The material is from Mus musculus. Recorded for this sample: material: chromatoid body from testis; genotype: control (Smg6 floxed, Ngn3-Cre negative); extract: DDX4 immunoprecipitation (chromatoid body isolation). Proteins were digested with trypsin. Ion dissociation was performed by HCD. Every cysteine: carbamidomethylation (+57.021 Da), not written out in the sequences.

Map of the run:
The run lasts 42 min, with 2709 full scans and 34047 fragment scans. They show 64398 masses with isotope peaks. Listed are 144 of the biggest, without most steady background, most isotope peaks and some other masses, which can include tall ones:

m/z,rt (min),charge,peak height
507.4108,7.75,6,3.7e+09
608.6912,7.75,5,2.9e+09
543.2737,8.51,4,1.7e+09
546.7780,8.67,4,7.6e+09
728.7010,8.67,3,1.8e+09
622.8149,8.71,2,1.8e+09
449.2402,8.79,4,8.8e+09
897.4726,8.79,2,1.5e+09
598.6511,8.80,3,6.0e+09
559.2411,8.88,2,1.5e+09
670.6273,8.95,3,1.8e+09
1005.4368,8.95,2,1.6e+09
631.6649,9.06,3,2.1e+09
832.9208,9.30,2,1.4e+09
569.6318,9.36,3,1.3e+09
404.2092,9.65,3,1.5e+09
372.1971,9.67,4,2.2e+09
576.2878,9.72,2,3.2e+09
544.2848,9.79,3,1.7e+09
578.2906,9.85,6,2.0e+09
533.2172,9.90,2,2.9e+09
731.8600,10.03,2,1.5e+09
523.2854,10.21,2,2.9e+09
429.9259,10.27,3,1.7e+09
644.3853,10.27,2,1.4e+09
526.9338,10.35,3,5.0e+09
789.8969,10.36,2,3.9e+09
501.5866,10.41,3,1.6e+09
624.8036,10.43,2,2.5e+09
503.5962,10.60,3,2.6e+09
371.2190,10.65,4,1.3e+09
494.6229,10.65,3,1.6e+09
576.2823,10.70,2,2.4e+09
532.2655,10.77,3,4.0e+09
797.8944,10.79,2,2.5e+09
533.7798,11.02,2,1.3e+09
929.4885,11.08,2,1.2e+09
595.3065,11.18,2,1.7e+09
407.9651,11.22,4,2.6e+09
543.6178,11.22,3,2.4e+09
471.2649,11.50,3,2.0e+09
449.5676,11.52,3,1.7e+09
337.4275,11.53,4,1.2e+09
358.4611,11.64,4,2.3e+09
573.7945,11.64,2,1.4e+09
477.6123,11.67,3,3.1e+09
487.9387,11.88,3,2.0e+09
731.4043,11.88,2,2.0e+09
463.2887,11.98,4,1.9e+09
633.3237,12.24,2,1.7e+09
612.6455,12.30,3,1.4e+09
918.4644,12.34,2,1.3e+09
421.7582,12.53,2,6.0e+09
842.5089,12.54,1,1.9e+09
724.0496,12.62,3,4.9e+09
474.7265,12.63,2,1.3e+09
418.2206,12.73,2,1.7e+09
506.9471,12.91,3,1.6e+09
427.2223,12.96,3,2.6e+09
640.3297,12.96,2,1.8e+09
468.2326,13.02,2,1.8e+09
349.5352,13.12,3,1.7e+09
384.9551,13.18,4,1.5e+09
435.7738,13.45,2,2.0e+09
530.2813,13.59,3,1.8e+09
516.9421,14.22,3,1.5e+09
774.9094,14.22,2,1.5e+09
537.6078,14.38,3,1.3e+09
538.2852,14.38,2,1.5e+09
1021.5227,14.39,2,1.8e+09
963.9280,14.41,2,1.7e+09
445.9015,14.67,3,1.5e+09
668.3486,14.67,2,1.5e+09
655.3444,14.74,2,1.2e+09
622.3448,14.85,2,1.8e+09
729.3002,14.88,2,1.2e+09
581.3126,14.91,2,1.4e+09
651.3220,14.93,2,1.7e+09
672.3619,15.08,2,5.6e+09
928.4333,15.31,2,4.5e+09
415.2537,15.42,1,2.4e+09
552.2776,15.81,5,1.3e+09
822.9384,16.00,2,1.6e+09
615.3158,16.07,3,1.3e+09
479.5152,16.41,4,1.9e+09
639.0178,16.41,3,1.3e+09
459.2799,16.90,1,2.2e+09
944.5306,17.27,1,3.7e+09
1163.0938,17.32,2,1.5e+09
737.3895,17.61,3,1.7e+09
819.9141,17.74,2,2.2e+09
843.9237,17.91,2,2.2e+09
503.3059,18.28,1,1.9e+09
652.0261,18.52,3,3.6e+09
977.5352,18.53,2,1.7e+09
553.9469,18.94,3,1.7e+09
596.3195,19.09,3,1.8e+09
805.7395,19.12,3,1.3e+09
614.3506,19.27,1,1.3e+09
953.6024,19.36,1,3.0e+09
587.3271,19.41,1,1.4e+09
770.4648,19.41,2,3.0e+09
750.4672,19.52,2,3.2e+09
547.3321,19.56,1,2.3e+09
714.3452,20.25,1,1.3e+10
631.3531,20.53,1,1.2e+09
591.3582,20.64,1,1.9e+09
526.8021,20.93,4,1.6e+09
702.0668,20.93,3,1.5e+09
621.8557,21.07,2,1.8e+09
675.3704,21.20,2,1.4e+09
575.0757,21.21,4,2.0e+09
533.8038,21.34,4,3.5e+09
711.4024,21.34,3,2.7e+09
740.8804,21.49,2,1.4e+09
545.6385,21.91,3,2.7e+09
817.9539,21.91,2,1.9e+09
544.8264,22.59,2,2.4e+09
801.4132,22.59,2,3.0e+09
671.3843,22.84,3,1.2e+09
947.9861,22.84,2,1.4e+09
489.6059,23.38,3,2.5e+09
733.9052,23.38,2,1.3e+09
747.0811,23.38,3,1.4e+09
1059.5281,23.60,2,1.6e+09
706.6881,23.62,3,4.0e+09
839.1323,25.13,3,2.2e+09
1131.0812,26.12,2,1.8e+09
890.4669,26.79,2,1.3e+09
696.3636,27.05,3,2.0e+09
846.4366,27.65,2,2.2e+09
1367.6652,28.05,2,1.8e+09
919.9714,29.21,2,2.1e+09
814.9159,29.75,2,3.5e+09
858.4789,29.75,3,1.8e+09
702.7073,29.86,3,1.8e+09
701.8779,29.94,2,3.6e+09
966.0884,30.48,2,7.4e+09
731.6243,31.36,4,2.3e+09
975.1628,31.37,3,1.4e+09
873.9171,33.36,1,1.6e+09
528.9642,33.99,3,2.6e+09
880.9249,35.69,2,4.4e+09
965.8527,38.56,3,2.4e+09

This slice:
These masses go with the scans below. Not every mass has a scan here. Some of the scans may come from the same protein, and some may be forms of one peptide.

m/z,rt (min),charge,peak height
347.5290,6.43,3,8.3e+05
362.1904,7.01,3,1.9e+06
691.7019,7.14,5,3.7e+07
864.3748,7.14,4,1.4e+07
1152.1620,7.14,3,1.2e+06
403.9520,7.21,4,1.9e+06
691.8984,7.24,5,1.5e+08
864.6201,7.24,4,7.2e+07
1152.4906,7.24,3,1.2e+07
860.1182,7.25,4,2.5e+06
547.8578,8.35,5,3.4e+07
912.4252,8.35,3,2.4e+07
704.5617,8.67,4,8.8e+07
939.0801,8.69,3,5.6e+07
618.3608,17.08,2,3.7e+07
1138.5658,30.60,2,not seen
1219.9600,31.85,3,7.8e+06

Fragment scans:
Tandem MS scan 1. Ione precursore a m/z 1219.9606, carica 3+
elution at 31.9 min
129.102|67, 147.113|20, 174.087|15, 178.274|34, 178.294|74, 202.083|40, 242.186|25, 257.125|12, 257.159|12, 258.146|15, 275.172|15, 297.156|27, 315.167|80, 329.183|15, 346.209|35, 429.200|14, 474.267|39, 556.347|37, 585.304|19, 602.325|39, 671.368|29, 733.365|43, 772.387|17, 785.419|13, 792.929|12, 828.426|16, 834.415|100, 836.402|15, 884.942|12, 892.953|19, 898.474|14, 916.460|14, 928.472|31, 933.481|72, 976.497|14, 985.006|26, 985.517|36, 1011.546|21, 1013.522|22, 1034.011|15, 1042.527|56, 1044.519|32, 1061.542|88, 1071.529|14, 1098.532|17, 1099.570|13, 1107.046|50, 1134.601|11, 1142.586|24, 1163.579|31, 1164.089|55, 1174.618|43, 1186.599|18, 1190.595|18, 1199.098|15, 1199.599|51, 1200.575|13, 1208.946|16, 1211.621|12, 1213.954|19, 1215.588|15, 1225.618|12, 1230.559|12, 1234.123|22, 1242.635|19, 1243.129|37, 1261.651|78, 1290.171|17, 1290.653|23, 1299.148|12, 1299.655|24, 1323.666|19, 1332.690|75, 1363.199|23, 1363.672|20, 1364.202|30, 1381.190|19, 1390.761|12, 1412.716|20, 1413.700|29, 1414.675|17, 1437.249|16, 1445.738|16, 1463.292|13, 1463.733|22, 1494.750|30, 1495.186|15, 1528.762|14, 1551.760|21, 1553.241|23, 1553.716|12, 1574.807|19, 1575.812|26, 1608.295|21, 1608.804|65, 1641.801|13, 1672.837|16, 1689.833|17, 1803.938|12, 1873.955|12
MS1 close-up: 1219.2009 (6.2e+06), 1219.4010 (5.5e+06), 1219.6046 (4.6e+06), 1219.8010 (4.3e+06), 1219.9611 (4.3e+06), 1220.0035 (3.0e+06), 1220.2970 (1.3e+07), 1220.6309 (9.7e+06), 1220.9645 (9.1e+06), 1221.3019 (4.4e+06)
Putative peptide: NSLKIDNLDVNRCIEALDELASLQVTMQQAQK - 0.99
Protein: PC4 and SFRS1-interacting protein (Psip1, Q99JF8)
Ion assignments: 129.102 y1-H2O, 147.113 y1, 174.087 a2, 202.083 b2, 242.186 int LK, 257.125 int QQ, 257.159 y2-H2O, 258.146 y2-NH3, 275.172 y2, 297.156 b3-H2O, 315.167 b3, 329.183 y3-NH3, 346.209 y3, 429.200 int EALD, 474.267 y4, 556.347 b5, 585.304 y5-NH3, 602.325 y5, 671.368 b6, 733.365 y6, 785.419 b7, 828.426 b14^2, 834.415 y7, 892.953 b15^2, 916.460 y8-NH3, 928.472 b16^2, 933.481 y8, 976.497 b17-NH3^2, 985.006 b17^2, 985.517 b17^2 isotope, 1013.522 b9, 1034.011 b18-NH3^2, 1042.527 b18^2, 1044.519 y9-NH3, 1061.542 y9, 1098.532 b19-NH3^2, 1107.046 b19^2, 1163.579 b20^2, 1164.089 b20^2 isotope, 1174.618 y10, 1190.595 b21-NH3^2, 1199.098 b21^2, 1213.954 parent-H2O^3, 1234.123 b22-NH3^2, 1242.635 b22^2, 1243.129 b22^2 isotope, 1261.651 y11, 1290.171 b23-H2O^2, 1290.653 b23-NH3^2, 1299.148 b23^2, 1299.655 b23^2 isotope, 1332.690 y12, 1363.199 b24^2, 1412.716 b25^2, 1437.249 y25^2, 1528.762 b27^2, 1551.760 y27^2, 1574.807 y14, 1575.812 y14 isotope, 1608.295 y28^2, 1608.804 y28^2 isotope, 1672.837 y15-NH3, 1689.833 y15, 1873.955 y17

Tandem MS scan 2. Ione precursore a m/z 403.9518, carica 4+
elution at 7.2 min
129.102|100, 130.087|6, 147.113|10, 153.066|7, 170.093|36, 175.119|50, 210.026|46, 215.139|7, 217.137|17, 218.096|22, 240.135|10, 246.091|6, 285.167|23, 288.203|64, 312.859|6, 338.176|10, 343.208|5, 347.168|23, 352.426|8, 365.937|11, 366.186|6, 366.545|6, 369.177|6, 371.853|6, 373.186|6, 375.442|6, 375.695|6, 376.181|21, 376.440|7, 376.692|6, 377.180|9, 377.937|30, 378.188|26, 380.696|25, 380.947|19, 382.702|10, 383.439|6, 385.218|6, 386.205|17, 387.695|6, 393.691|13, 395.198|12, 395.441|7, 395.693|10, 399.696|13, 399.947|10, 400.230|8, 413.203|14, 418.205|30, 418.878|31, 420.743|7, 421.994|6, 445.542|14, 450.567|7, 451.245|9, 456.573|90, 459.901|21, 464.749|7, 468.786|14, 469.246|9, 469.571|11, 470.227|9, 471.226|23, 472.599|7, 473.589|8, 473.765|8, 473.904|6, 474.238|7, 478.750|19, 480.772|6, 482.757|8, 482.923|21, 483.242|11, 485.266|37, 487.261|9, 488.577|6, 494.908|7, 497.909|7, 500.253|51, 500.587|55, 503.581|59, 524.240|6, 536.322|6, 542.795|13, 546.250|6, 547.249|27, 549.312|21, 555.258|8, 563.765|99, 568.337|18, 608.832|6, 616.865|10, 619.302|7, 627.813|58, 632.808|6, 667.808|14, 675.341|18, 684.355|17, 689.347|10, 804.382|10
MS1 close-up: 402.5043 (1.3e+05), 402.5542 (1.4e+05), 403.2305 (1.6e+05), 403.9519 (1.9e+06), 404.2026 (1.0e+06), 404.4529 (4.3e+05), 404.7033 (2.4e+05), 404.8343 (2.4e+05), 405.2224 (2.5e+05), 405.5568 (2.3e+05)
Putative peptide: NMLKGQHEKEAGDR - 0.99
Protein: PC4 and SFRS1-interacting protein (Psip1, Q99JF8)
Ion assignments: 175.119 y1, 218.096 a2, 246.091 b2, 338.176 y6^2, 347.168 y3, 375.442 y13^4, 375.695 y13^4 isotope, 376.181 y10^3, 386.205 int KEAG, 393.691 y7-H2O^2, 399.696 parent-NH3^4, 399.947 parent-NH3^4 isotope, 418.205 y4, 418.878 y11^3, 451.245 int KGQH, 456.573 y12^3, 471.226 y8^2, 500.253 y13^3, 500.587 y13^3 isotope, 547.249 y5, 555.258 y10-NH3^2, 563.765 y10^2, 619.302 y11-NH3^2, 627.813 y11^2, 675.341 y6, 684.355 y12^2, 804.382 y7

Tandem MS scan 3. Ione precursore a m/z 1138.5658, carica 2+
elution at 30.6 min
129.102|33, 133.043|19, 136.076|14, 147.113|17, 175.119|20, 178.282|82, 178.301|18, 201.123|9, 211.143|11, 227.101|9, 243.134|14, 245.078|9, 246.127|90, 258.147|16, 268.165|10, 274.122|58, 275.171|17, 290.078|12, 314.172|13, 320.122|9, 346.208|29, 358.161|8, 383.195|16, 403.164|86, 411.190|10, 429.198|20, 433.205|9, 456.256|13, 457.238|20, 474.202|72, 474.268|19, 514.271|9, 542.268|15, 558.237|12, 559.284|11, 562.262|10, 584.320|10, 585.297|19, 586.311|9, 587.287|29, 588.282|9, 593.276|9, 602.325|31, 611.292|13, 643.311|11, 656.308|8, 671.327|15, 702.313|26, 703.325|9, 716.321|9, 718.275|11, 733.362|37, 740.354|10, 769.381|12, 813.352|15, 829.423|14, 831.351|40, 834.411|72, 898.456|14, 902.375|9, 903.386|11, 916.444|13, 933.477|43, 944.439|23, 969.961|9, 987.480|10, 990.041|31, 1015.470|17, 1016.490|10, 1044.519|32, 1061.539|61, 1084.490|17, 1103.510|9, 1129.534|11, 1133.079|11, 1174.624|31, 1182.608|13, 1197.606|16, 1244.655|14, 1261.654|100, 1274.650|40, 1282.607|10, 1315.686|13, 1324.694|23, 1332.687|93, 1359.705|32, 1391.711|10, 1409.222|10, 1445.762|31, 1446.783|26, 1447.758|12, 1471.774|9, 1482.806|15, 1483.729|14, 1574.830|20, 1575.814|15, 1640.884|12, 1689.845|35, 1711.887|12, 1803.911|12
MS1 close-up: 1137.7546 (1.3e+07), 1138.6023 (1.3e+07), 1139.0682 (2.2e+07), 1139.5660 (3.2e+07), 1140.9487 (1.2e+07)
Against scan 1, the neutral mass is about 1381.74 Da lighter. Recurring here: scan 1's y7, y8, y9, y10, y11, y12, y14 and y15.
Putative peptide: CIEALDELASLQVTMQQAQK - 0.99
Protein: PC4 and SFRS1-interacting protein (Psip1, Q99JF8)
Ion assignments: 129.102 y1-H2O, 133.043 a1, 147.113 y1, 201.123 int SL, 243.134 int IE, 245.078 int DE, 246.127 a2, 258.147 y2-NH3, 274.122 b2, 275.171 y2, 314.172 int IEA, 346.208 y3, 358.161 int LDE, 403.164 b3, 429.198 int EALD, 456.256 y4-H2O, 457.238 y4-NH3, 474.202 b4, 474.268 y4, 585.297 y5-NH3, 587.287 b5, 602.325 y5, 702.313 b6, 733.362 y6, 813.352 b7-H2O, 831.351 b7, 834.411 y7, 916.444 y8-NH3, 933.477 y8, 944.439 b8, 987.480 a9, 1015.470 b9, 1044.519 y9-NH3, 1061.539 y9, 1084.490 b10-H2O, 1174.624 y10, 1261.654 y11, 1332.687 y12, 1445.762 y13, 1574.830 y14, 1689.845 y15

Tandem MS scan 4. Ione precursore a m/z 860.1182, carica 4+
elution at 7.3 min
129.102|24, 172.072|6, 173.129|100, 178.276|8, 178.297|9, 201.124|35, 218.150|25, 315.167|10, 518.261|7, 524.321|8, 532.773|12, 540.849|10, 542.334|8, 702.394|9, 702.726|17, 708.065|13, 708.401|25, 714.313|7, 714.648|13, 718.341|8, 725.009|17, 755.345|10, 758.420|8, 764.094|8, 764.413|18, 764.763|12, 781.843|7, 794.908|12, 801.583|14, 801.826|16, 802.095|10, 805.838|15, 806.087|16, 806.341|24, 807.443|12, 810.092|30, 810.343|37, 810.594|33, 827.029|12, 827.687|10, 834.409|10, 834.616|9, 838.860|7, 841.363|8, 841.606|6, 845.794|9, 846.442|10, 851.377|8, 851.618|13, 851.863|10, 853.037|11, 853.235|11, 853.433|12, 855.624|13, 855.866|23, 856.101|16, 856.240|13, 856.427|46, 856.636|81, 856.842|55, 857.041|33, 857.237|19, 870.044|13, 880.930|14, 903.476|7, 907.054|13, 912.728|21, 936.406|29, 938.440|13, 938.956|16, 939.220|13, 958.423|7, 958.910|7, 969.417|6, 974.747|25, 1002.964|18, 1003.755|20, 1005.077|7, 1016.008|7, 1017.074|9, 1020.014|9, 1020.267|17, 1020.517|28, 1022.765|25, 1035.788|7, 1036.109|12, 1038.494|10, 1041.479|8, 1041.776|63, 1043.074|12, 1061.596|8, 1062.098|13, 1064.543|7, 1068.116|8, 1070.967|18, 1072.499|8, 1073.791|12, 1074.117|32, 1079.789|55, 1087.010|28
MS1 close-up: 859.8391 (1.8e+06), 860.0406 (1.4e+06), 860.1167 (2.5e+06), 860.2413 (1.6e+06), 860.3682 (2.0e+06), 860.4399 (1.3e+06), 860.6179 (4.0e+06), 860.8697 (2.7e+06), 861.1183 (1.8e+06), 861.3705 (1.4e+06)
Putative peptide: SLNGGSDAQESNHPQHN(-17.03)GDSNEDGKDSREASSK - 0.30 or SLNGGSDAQESNHPQ(-17.03)HNGDSNEDGKDSREASSK - 0.10
Same sequence; the site is what is uncertain.
Protein: PC4 and SFRS1-interacting protein (Psip1, Q99JF8), if the peptide is right
Ion assignments for the leading candidate: 129.102 y1-H2O, 173.129 a2, 201.124 b2, 315.167 b3, 532.773 y10^2, 714.313 y20^3, 714.648 y20^3 isotope, 755.345 y14^2, 810.092 y31^4, 810.343 y31^4 isotope, 810.594 y31^4 2nd isotope, 827.029 y23^3, 841.363 y16^2, 855.624 parent-H2O^4, 855.866 parent-NH3^4, 870.044 y24^3, 912.728 y25^3, 936.406 y26^3, 958.423 y18^2, 974.747 y27^3, 1003.755 y28^3, 1022.765 y29^3, 1041.776 y30^3, 1064.543 y10, 1070.967 y20^2, 1079.789 y31^3

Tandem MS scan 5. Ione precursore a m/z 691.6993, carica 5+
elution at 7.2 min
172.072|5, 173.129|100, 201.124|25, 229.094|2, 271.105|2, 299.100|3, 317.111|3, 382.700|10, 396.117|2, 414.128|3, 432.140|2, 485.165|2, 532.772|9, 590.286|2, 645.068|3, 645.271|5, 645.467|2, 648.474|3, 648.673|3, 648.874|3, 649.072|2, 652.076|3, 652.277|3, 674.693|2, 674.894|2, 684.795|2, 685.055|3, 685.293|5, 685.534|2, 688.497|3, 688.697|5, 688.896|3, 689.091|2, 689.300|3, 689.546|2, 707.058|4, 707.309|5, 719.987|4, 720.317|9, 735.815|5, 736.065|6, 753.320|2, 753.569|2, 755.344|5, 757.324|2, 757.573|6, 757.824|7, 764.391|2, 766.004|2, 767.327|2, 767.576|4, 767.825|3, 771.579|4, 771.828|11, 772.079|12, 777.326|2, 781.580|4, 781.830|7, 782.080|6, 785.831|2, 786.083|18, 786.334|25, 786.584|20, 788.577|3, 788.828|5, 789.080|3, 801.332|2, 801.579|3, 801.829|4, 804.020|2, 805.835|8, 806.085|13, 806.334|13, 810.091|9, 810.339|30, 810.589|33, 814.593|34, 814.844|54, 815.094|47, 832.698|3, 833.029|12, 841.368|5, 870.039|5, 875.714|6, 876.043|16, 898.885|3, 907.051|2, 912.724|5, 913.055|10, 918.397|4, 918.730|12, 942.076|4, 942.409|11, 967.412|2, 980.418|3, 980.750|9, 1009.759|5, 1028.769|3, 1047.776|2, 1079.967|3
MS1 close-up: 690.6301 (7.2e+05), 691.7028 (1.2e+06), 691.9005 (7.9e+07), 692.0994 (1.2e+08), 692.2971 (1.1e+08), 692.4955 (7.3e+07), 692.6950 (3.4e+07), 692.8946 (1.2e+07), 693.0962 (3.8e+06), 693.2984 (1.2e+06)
Putative peptide: SLNGGSDAQESNHPQHNGDSNEDGKDSREASSK - 0.90
Protein: PC4 and SFRS1-interacting protein (Psip1, Q99JF8)
Ion assignments: 173.129 a2, 201.124 b2, 229.094 int NGG, 299.100 int DSN-H2O, 317.111 int DSN, 382.700 y7^2, 532.772 y10^2, 590.286 y11^2, 719.987 y20^3, 720.317 y20^3 isotope, 753.320 b15-NH3^2, 755.344 y14^2, 764.391 y7, 832.698 y23^3, 841.368 y16^2, 875.714 y24^3, 876.043 y24^3 isotope, 918.397 y25^3, 942.076 y26^3, 942.409 y26^3 isotope, 980.418 y27^3, 980.750 y27^3 isotope

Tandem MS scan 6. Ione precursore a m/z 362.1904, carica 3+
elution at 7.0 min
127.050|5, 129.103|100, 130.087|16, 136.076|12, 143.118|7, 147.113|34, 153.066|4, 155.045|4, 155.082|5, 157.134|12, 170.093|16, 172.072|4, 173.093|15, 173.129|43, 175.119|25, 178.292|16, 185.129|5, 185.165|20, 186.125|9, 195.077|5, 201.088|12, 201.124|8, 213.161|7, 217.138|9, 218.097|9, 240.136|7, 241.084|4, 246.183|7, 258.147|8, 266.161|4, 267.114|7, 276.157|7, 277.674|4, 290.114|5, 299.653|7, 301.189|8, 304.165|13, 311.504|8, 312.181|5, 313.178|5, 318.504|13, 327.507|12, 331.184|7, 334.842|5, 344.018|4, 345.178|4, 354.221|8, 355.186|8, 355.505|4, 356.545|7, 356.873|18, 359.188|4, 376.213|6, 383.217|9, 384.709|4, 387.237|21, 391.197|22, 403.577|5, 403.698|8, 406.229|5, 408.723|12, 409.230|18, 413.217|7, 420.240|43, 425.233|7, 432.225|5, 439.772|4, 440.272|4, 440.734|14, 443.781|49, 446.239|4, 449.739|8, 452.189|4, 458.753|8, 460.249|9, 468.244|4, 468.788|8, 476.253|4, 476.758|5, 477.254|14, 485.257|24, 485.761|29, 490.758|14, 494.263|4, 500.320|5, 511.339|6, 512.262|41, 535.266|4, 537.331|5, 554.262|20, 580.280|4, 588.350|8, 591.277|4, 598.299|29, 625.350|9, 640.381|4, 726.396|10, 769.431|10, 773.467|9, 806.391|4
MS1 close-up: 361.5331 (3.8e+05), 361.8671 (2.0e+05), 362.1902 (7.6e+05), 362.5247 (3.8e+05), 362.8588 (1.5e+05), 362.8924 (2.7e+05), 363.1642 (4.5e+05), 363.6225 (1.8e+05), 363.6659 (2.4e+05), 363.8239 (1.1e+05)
Relative to scan 2, the neutral mass is about 528.23 Da lighter. Shifted by that mass, divided by the ion's charge: that scan's y6 to 147.113 (y1 here), y7 to 276.157 (y2 here), y10^2 to 299.653 (y5^2 here), y12^2 to 420.240 (y7^2 here).
Putative peptide: NMLKGQHEK - 0.99
Protein: PC4 and SFRS1-interacting protein (Psip1, Q99JF8)
Ion assignments: 129.103 y1-H2O, 130.087 y1-NH3, 147.113 y1, 218.097 a2, 258.147 y2-H2O, 276.157 y2, 299.653 y5^2, 331.184 a3, 355.186 y6-NH3^2, 413.217 y3, 420.240 y7^2, 452.189 int GQHE, 476.758 y8-H2O^2, 477.254 y8-NH3^2, 485.761 y8^2, 580.280 y5-H2O, 598.299 y5, 726.396 y6

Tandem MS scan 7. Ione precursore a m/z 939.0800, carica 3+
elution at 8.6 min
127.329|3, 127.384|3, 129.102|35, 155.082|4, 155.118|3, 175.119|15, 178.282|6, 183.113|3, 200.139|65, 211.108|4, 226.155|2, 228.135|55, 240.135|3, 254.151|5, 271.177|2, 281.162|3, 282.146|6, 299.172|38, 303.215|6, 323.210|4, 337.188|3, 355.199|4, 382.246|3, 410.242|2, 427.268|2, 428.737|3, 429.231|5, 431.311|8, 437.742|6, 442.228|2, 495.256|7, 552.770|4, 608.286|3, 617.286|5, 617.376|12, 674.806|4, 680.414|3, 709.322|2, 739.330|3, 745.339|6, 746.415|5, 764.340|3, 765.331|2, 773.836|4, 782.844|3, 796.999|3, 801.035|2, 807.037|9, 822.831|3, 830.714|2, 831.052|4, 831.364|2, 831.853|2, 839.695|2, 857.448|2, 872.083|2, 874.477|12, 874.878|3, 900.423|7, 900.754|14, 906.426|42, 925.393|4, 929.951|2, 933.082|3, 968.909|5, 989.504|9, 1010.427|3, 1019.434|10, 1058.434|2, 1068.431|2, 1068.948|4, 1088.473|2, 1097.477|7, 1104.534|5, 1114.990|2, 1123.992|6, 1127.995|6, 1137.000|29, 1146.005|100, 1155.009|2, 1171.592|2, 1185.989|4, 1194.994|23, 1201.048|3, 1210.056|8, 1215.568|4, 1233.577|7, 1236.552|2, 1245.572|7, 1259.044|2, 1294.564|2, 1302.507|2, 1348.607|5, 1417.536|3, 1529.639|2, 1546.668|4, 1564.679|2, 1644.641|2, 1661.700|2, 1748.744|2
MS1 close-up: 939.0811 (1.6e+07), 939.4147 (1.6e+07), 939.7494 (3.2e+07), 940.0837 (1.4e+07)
Putative peptide: NLAKPGVTSTSDS(+79.97)EDEDDQEGEKKR - 0.95
Protein: PC4 and SFRS1-interacting protein (Psip1, Q99JF8)
Ion assignments: 155.082 int PG, 175.119 y1, 200.139 a2, 211.108 b2-NH3, 226.155 int KP, 228.135 b2, 254.151 b5-NH3^2, 271.177 a3, 281.162 b3-H2O, 282.146 b3-NH3, 299.172 b3, 303.215 y2, 355.199 int PGVT, 382.246 int KPGV, 410.242 b4-NH3, 427.268 b4, 428.737 y7-H2O^2, 429.231 y7-NH3^2, 431.311 y3, 437.742 y7^2, 442.228 int PGVTS, 495.256 y8^2, 552.770 y9^2, 608.286 y10-H2O^2, 617.286 y10^2, 617.376 y5, 674.806 y11^2, 680.414 b7, 739.330 y12^2, 746.415 y6, 773.836 y13-H3PO4^2, 782.844 b15-H2O^2, 822.831 y13^2, 831.364 y14-H3PO4^2, 839.695 y22^3, 857.448 y7-NH3, 874.477 y7, 874.878 y15-H3PO4^2, 906.426 parent-H3PO4^3, 925.393 y16-H3PO4^2, 933.082 parent-H2O^3, 968.909 y17-H3PO4^2, 989.504 y8, 1019.434 y18-H3PO4^2, 1068.431 y18^2, 1097.477 y20-H3PO4^2, 1104.534 y9, 1146.005 y21-H3PO4^2, 1171.592 b12, 1185.989 y21-H2O^2, 1194.994 y21^2, 1210.056 y22-H3PO4^2, 1215.568 y10-H2O, 1233.577 y10, 1245.572 y23-H3PO4^2, 1259.044 y22^2, 1294.564 y23^2, 1348.607 y11, 1546.668 y13-H3PO4, 1564.679 b15-H2O, 1644.641 y13, 1661.700 y14-H3PO4, 1748.744 y15-H3PO4

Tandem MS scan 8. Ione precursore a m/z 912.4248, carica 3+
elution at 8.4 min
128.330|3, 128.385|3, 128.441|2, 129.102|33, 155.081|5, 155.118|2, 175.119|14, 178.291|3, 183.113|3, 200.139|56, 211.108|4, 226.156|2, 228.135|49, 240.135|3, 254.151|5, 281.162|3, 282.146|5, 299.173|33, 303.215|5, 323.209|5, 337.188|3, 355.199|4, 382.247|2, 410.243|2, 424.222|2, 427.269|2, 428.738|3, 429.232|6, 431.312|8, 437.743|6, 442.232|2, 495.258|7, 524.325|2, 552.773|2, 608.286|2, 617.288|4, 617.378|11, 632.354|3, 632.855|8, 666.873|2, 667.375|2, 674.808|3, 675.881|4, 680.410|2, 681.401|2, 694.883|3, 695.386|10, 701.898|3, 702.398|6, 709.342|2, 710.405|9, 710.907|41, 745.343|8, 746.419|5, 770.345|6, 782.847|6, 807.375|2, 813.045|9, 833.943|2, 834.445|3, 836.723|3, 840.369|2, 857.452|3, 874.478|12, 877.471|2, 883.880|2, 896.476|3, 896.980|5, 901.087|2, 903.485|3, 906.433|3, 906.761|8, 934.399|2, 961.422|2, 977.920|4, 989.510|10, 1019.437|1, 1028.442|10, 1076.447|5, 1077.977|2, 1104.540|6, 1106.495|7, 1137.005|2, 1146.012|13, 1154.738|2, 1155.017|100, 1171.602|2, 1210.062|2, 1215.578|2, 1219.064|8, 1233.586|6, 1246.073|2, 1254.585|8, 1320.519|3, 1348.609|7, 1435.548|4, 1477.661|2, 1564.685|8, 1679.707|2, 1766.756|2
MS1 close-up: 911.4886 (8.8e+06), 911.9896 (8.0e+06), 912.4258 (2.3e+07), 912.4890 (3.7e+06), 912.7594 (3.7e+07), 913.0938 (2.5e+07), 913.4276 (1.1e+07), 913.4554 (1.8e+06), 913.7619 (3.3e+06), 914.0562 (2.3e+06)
Against scan 7, this peptide measures about 79.97 Da lighter. Shared peaks include scan 7's y8, y8^2, y9, y9^2, y10, y10^2, y11 and y11^2. Shifted by that mass, divided by the ion's charge: scan 7's y13 to 1564.685, y13^2 to 782.847, y18^2 to 1028.442, y21^2 to 1155.017, y22^2 to 1219.064.
Putative peptide: NLAKPGVTSTSDSEDEDDQEGEKKR - 0.99
Protein: PC4 and SFRS1-interacting protein (Psip1, Q99JF8)
Ion assignments: 155.081 int PG, 175.119 y1, 200.139 a2, 211.108 b2-NH3, 226.156 int KP, 228.135 b2, 254.151 b5-NH3^2, 281.162 b3-H2O, 282.146 b3-NH3, 299.173 b3, 303.215 y2, 355.199 int PGVT, 382.247 int KPGV, 410.243 b4-NH3, 427.269 b4, 428.738 y7-H2O^2, 429.232 y7-NH3^2, 431.312 y3, 437.743 y7^2, 442.232 int PGVTS, 495.258 y8^2, 524.325 b5, 552.773 y9^2, 608.286 y10-H2O^2, 617.288 y10^2, 617.378 y5, 674.808 y11^2, 680.410 b7, 746.419 y6, 782.847 y13^2, 807.375 b16-H2O^2, 813.045 y22^3, 836.723 y23^3, 840.369 y14^2, 857.452 y7-NH3, 874.478 y7, 883.880 y15^2, 906.433 parent-H2O^3, 906.761 parent-NH3^3, 934.399 y16^2, 977.920 y17^2, 989.510 y8, 1019.437 y18-H2O^2, 1028.442 y18^2, 1077.977 y19^2, 1104.540 y9, 1106.495 y20^2, 1146.012 y21-H2O^2, 1155.017 y21^2, 1171.602 b12, 1210.062 y22-H2O^2, 1215.578 y10-H2O, 1219.064 y22^2, 1233.586 y10, 1246.073 y23-NH3^2, 1254.585 y23^2, 1348.609 y11, 1477.661 y12, 1564.685 y13, 1679.707 y14, 1766.756 y15

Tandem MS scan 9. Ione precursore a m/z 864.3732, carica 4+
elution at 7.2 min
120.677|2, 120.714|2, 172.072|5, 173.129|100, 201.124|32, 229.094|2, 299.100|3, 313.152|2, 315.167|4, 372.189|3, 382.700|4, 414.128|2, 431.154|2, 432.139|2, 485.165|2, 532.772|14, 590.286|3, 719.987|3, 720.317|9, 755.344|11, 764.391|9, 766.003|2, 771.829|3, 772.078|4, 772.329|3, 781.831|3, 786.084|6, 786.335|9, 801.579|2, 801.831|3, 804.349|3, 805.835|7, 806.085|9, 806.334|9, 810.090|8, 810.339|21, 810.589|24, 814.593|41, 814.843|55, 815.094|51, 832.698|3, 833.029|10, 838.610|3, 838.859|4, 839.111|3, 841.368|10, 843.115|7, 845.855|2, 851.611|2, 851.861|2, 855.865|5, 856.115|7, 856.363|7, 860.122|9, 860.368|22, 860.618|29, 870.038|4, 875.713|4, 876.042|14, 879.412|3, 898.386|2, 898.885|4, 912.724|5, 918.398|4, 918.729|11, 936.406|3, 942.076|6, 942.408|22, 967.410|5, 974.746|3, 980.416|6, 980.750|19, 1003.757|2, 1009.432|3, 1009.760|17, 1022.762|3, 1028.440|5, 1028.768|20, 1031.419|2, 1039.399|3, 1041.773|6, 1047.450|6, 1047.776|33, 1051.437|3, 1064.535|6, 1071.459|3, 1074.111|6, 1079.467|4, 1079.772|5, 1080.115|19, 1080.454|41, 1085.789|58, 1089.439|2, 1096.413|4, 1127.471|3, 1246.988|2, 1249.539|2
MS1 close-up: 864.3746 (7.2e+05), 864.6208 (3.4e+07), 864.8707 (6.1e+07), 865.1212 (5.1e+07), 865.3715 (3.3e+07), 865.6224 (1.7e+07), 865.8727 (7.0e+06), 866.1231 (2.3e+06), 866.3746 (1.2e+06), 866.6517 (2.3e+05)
Same neutral mass as scan 5, in a different charge state and at about the same time. The peaks in common include scan 5's y14^2, y16^2, y20^3, y23^3, y24^3, y25^3, y26^3 and y27^3.
Putative peptide: SLNGGSDAQESNHPQHNGDSNEDGKDSREASSK - 0.99
Protein: PC4 and SFRS1-interacting protein (Psip1, Q99JF8)
Ion assignments: 173.129 a2, 201.124 b2, 229.094 int NGG, 315.167 b3, 372.189 b4, 382.700 y7^2, 532.772 y10^2, 590.286 y11^2, 719.987 y20^3, 755.344 y14^2, 764.391 y7, 804.349 y15-NH3^2, 832.698 y23^3, 841.368 y16^2, 860.122 parent-NH3^4, 860.368 parent-NH3^4 isotope, 860.618 parent-NH3^4 2nd isotope, 875.713 y24^3, 879.412 y8, 898.386 y17^2, 898.885 y17^2 isotope, 918.398 y25^3, 918.729 y25^3 isotope, 942.076 y26^3, 980.416 y27^3, 1009.432 y28^3, 1028.440 y29^3, 1047.450 y30^3, 1064.535 y10, 1079.467 y20^2

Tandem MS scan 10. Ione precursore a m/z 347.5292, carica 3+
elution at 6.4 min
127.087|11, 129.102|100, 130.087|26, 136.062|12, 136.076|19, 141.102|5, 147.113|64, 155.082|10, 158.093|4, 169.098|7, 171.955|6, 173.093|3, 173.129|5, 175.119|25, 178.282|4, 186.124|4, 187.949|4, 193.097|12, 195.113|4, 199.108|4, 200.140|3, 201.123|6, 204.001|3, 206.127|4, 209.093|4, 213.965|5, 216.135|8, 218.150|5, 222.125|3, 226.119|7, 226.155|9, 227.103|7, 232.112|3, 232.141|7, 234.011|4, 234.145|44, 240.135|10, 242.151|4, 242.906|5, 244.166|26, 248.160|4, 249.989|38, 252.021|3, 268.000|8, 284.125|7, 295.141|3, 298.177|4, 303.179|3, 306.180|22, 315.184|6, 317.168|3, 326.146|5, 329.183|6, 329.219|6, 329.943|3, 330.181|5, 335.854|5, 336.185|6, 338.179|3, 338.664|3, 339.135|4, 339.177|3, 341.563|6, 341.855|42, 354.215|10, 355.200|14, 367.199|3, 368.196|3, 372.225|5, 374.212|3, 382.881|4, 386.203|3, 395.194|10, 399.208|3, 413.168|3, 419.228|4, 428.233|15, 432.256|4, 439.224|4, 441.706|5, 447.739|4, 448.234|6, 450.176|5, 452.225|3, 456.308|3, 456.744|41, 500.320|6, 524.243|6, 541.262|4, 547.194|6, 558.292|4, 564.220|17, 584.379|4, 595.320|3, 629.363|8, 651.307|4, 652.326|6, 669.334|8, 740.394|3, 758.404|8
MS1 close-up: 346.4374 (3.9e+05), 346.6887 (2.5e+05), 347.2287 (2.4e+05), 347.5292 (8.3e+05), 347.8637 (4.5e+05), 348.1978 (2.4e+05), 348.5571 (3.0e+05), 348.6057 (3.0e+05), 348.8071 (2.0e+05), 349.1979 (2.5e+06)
Putative peptide: KGPEEKQPK - 0.99
Protein: PC4 and SFRS1-interacting protein (Psip1, Q99JF8)
Ion assignments: 129.102 y1-H2O, 130.087 y1-NH3, 147.113 y1, 169.098 b2-NH3, 186.124 b2, 226.155 y2-H2O, 242.151 y4-NH3^2, 244.166 y2, 284.125 int GPE, 306.180 y5-H2O^2, 315.184 y5^2, 341.855 parent-NH3^3, 354.215 y3-H2O, 355.200 y3-NH3, 368.196 int EKQ-H2O, 372.225 y3, 386.203 int EKQ, 395.194 b4-NH3, 399.208 b7^2, 413.168 int GPEE, 419.228 y7-H2O^2, 428.233 y7^2, 439.224 b8-NH3^2, 447.739 b8^2, 448.234 y8-NH3^2, 456.744 y8^2, 500.320 y4, 541.262 b5, 629.363 y5, 652.326 b6-NH3, 740.394 y6-H2O, 758.404 y6

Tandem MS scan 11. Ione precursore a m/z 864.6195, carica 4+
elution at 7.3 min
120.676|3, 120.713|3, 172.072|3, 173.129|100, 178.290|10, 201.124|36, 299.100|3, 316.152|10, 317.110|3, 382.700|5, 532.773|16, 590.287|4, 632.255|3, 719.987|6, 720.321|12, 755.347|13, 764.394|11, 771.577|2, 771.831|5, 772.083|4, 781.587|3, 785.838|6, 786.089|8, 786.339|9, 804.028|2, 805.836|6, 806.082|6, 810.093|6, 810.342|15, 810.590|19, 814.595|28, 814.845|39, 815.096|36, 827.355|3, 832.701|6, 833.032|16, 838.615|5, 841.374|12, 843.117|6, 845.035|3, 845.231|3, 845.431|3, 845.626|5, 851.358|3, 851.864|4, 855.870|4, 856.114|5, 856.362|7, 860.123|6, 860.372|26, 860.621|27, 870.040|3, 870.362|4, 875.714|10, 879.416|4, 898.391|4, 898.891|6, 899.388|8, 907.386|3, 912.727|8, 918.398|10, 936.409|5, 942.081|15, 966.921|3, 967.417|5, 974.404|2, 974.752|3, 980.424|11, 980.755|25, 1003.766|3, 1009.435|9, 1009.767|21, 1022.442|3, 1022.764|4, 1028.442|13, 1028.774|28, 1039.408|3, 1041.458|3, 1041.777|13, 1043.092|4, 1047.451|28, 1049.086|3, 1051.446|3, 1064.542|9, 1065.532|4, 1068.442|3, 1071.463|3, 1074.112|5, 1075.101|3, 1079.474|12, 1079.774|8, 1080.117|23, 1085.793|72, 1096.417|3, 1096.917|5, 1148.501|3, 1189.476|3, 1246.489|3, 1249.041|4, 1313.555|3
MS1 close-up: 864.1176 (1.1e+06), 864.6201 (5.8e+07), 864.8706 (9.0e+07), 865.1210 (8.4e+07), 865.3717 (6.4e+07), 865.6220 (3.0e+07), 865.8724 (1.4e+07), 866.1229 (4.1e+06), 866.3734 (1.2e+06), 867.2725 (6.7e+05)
Compared with scan 9, the neutral mass is about 0.99 Da heavier. Recurring here: scan 9's y23^3, y24^3, y25^3, y26^3, y27^3, y28^3, y29^3 and y30^3. Shifted by that mass: that scan's b3 to 316.152.
Putative peptide: SLN(+0.98)GGSDAQESNHPQHNGDSNEDGKDSREASSK - 0.85 or SLNGGSDAQESNHPQHN(+0.98)GDSNEDGKDSREASSK - 0.10
Same sequence; the site is what is uncertain.
Protein: PC4 and SFRS1-interacting protein (Psip1, Q99JF8)
Ion assignments for the leading candidate: 172.072 int NG, 173.129 a2, 201.124 b2, 299.100 int DSN-H2O, 316.152 b3, 317.110 int DSN, 382.700 y7^2, 532.773 y10^2, 590.287 y11^2, 632.255 b7, 719.987 y20^3, 720.321 y20^3 isotope, 755.347 y14^2, 764.394 y7, 785.838 y30^4, 786.089 y30^4 isotope, 786.339 y30^4 2nd isotope, 814.595 y31^4, 814.845 y31^4 isotope, 815.096 y31^4 2nd isotope, 832.701 y23^3, 833.032 y23^3 isotope, 841.374 y16^2, 860.123 parent-H2O^4, 860.372 parent-NH3^4, 860.621 parent-NH3^4 isotope, 875.714 y24^3, 879.416 y8, 898.391 y17^2, 898.891 y17^2 isotope, 899.388 y17^2 2nd isotope, 907.386 b18-H2O^2, 918.398 y25^3, 942.081 y26^3, 966.921 y18^2, 967.417 y18^2 isotope, 980.424 y27^3, 980.755 y27^3 isotope, 1009.435 y28^3, 1009.767 y28^3 isotope, 1022.442 y19-NH3^2, 1028.442 y29^3, 1028.774 y29^3 isotope, 1047.451 y30^3, 1064.542 y10, 1079.474 y20^2, 1085.793 y31^3

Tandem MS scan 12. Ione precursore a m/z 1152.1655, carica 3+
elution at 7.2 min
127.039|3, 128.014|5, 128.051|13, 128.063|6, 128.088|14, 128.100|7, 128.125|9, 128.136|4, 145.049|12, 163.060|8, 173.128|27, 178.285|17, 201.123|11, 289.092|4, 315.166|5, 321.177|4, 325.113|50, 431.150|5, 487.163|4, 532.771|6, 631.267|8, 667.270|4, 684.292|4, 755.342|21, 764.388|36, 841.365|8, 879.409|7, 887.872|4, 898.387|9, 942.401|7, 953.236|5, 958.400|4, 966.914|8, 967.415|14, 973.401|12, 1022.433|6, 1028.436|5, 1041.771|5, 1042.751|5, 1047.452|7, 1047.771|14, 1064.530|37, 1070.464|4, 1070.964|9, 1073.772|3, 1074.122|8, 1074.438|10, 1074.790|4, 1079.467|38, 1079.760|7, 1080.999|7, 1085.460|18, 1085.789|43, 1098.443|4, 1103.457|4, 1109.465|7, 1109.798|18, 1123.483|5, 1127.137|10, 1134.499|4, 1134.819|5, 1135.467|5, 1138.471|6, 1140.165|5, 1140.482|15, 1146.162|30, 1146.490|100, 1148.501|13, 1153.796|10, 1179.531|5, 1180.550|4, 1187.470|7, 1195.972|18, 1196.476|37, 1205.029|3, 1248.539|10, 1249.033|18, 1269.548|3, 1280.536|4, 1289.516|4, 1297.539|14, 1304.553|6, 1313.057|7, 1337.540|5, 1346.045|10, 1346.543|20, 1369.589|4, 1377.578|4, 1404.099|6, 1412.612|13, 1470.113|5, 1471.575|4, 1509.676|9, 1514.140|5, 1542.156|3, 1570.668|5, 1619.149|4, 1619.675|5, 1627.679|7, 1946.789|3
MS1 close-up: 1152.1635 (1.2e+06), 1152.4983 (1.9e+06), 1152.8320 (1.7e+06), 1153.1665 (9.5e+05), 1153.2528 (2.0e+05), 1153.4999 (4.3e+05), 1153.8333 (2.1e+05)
Same neutral mass as scan 9, at another charge and at about the same time. The peaks in common include scan 9's y7, y8, y10, y10^2, y14^2, y16^2, y17^2 and y20^2.
Putative peptide: SLNGGSDAQESNHPQHNGDSNEDGKDSREASSK - 0.99
Protein: PC4 and SFRS1-interacting protein (Psip1, Q99JF8)
Ion assignments: 173.128 a2, 201.123 b2, 315.166 b3, 321.177 y3, 532.771 y10^2, 631.267 b7, 684.292 b8-H2O, 755.342 y14^2, 764.388 y7, 841.365 y16^2, 879.409 y8, 898.387 y17^2, 958.400 y18-NH3^2, 966.914 y18^2, 967.415 y18^2 isotope, 973.401 b19^2, 1022.433 y19-NH3^2, 1028.436 b11-H2O, 1064.530 y10, 1070.464 y20-H2O^2, 1070.964 y20-NH3^2, 1079.467 y20^2, 1085.460 y31^3, 1085.789 y31^3 isotope, 1138.471 b22^2, 1146.162 parent-H2O^3, 1146.490 parent-NH3^3, 1187.470 b23-NH3^2, 1195.972 b23^2, 1196.476 b23^2 isotope, 1205.029 y22^2, 1248.539 y23^2, 1249.033 y23^2 isotope, 1269.548 a13, 1297.539 b13, 1304.553 y24-NH3^2, 1313.057 y24^2, 1337.540 b26-NH3^2, 1346.045 b26^2, 1346.543 b26^2 isotope, 1377.578 b14-NH3, 1404.099 y26-NH3^2, 1412.612 y26^2, 1470.113 y27^2, 1509.676 y14, 1542.156 y29^2, 1570.668 y30^2, 1619.149 y31-NH3^2, 1627.679 y31^2

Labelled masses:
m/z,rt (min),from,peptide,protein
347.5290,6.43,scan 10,KGPEEKQPK,Psip1
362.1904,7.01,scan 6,NMLKGQHEK,Psip1
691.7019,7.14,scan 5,SLNGGSDAQESNHPQHNGDSNEDGKDSREASSK,Psip1
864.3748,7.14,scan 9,SLNGGSDAQESNHPQHNGDSNEDGKDSREASSK,Psip1
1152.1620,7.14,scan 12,SLNGGSDAQESNHPQHNGDSNEDGKDSREASSK,Psip1
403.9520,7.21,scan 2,NMLKGQHEKEAGDR,Psip1
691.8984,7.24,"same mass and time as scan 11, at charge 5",SLN(+0.98)GGSDAQESNHPQHNGDSNEDGKDSREASSK (site uncertain),Psip1
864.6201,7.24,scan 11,SLN(+0.98)GGSDAQESNHPQHNGDSNEDGKDSREASSK (site uncertain),Psip1
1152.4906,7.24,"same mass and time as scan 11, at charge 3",SLN(+0.98)GGSDAQESNHPQHNGDSNEDGKDSREASSK (site uncertain),Psip1
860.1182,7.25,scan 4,SLNGGSDAQESNHPQHN(-17.03)GDSNEDGKDSREASSK (only a guess),"Psip1, if the peptide is right"
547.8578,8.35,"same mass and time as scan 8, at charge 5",NLAKPGVTSTSDSEDEDDQEGEKKR,Psip1
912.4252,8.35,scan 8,NLAKPGVTSTSDSEDEDDQEGEKKR,Psip1
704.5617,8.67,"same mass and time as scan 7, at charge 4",NLAKPGVTSTSDS(+79.97)EDEDDQEGEKKR,Psip1
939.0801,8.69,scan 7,NLAKPGVTSTSDS(+79.97)EDEDDQEGEKKR,Psip1
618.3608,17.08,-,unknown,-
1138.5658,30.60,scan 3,CIEALDELASLQVTMQQAQK,Psip1
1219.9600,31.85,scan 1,NSLKIDNLDVNRCIEALDELASLQVTMQQAQK,Psip1

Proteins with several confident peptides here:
- Scans 1, 2, 3, 5, 6, 7, 8, 9, 10, 11 and 12: 7 peptides of PC4 and SFRS1-interacting protein (Psip1, Q99JF8). These scans cover residues 219-227, 262-286, 299-312, 359-390 and 475-507 of its 528 residues. Scan 4 may belong here too.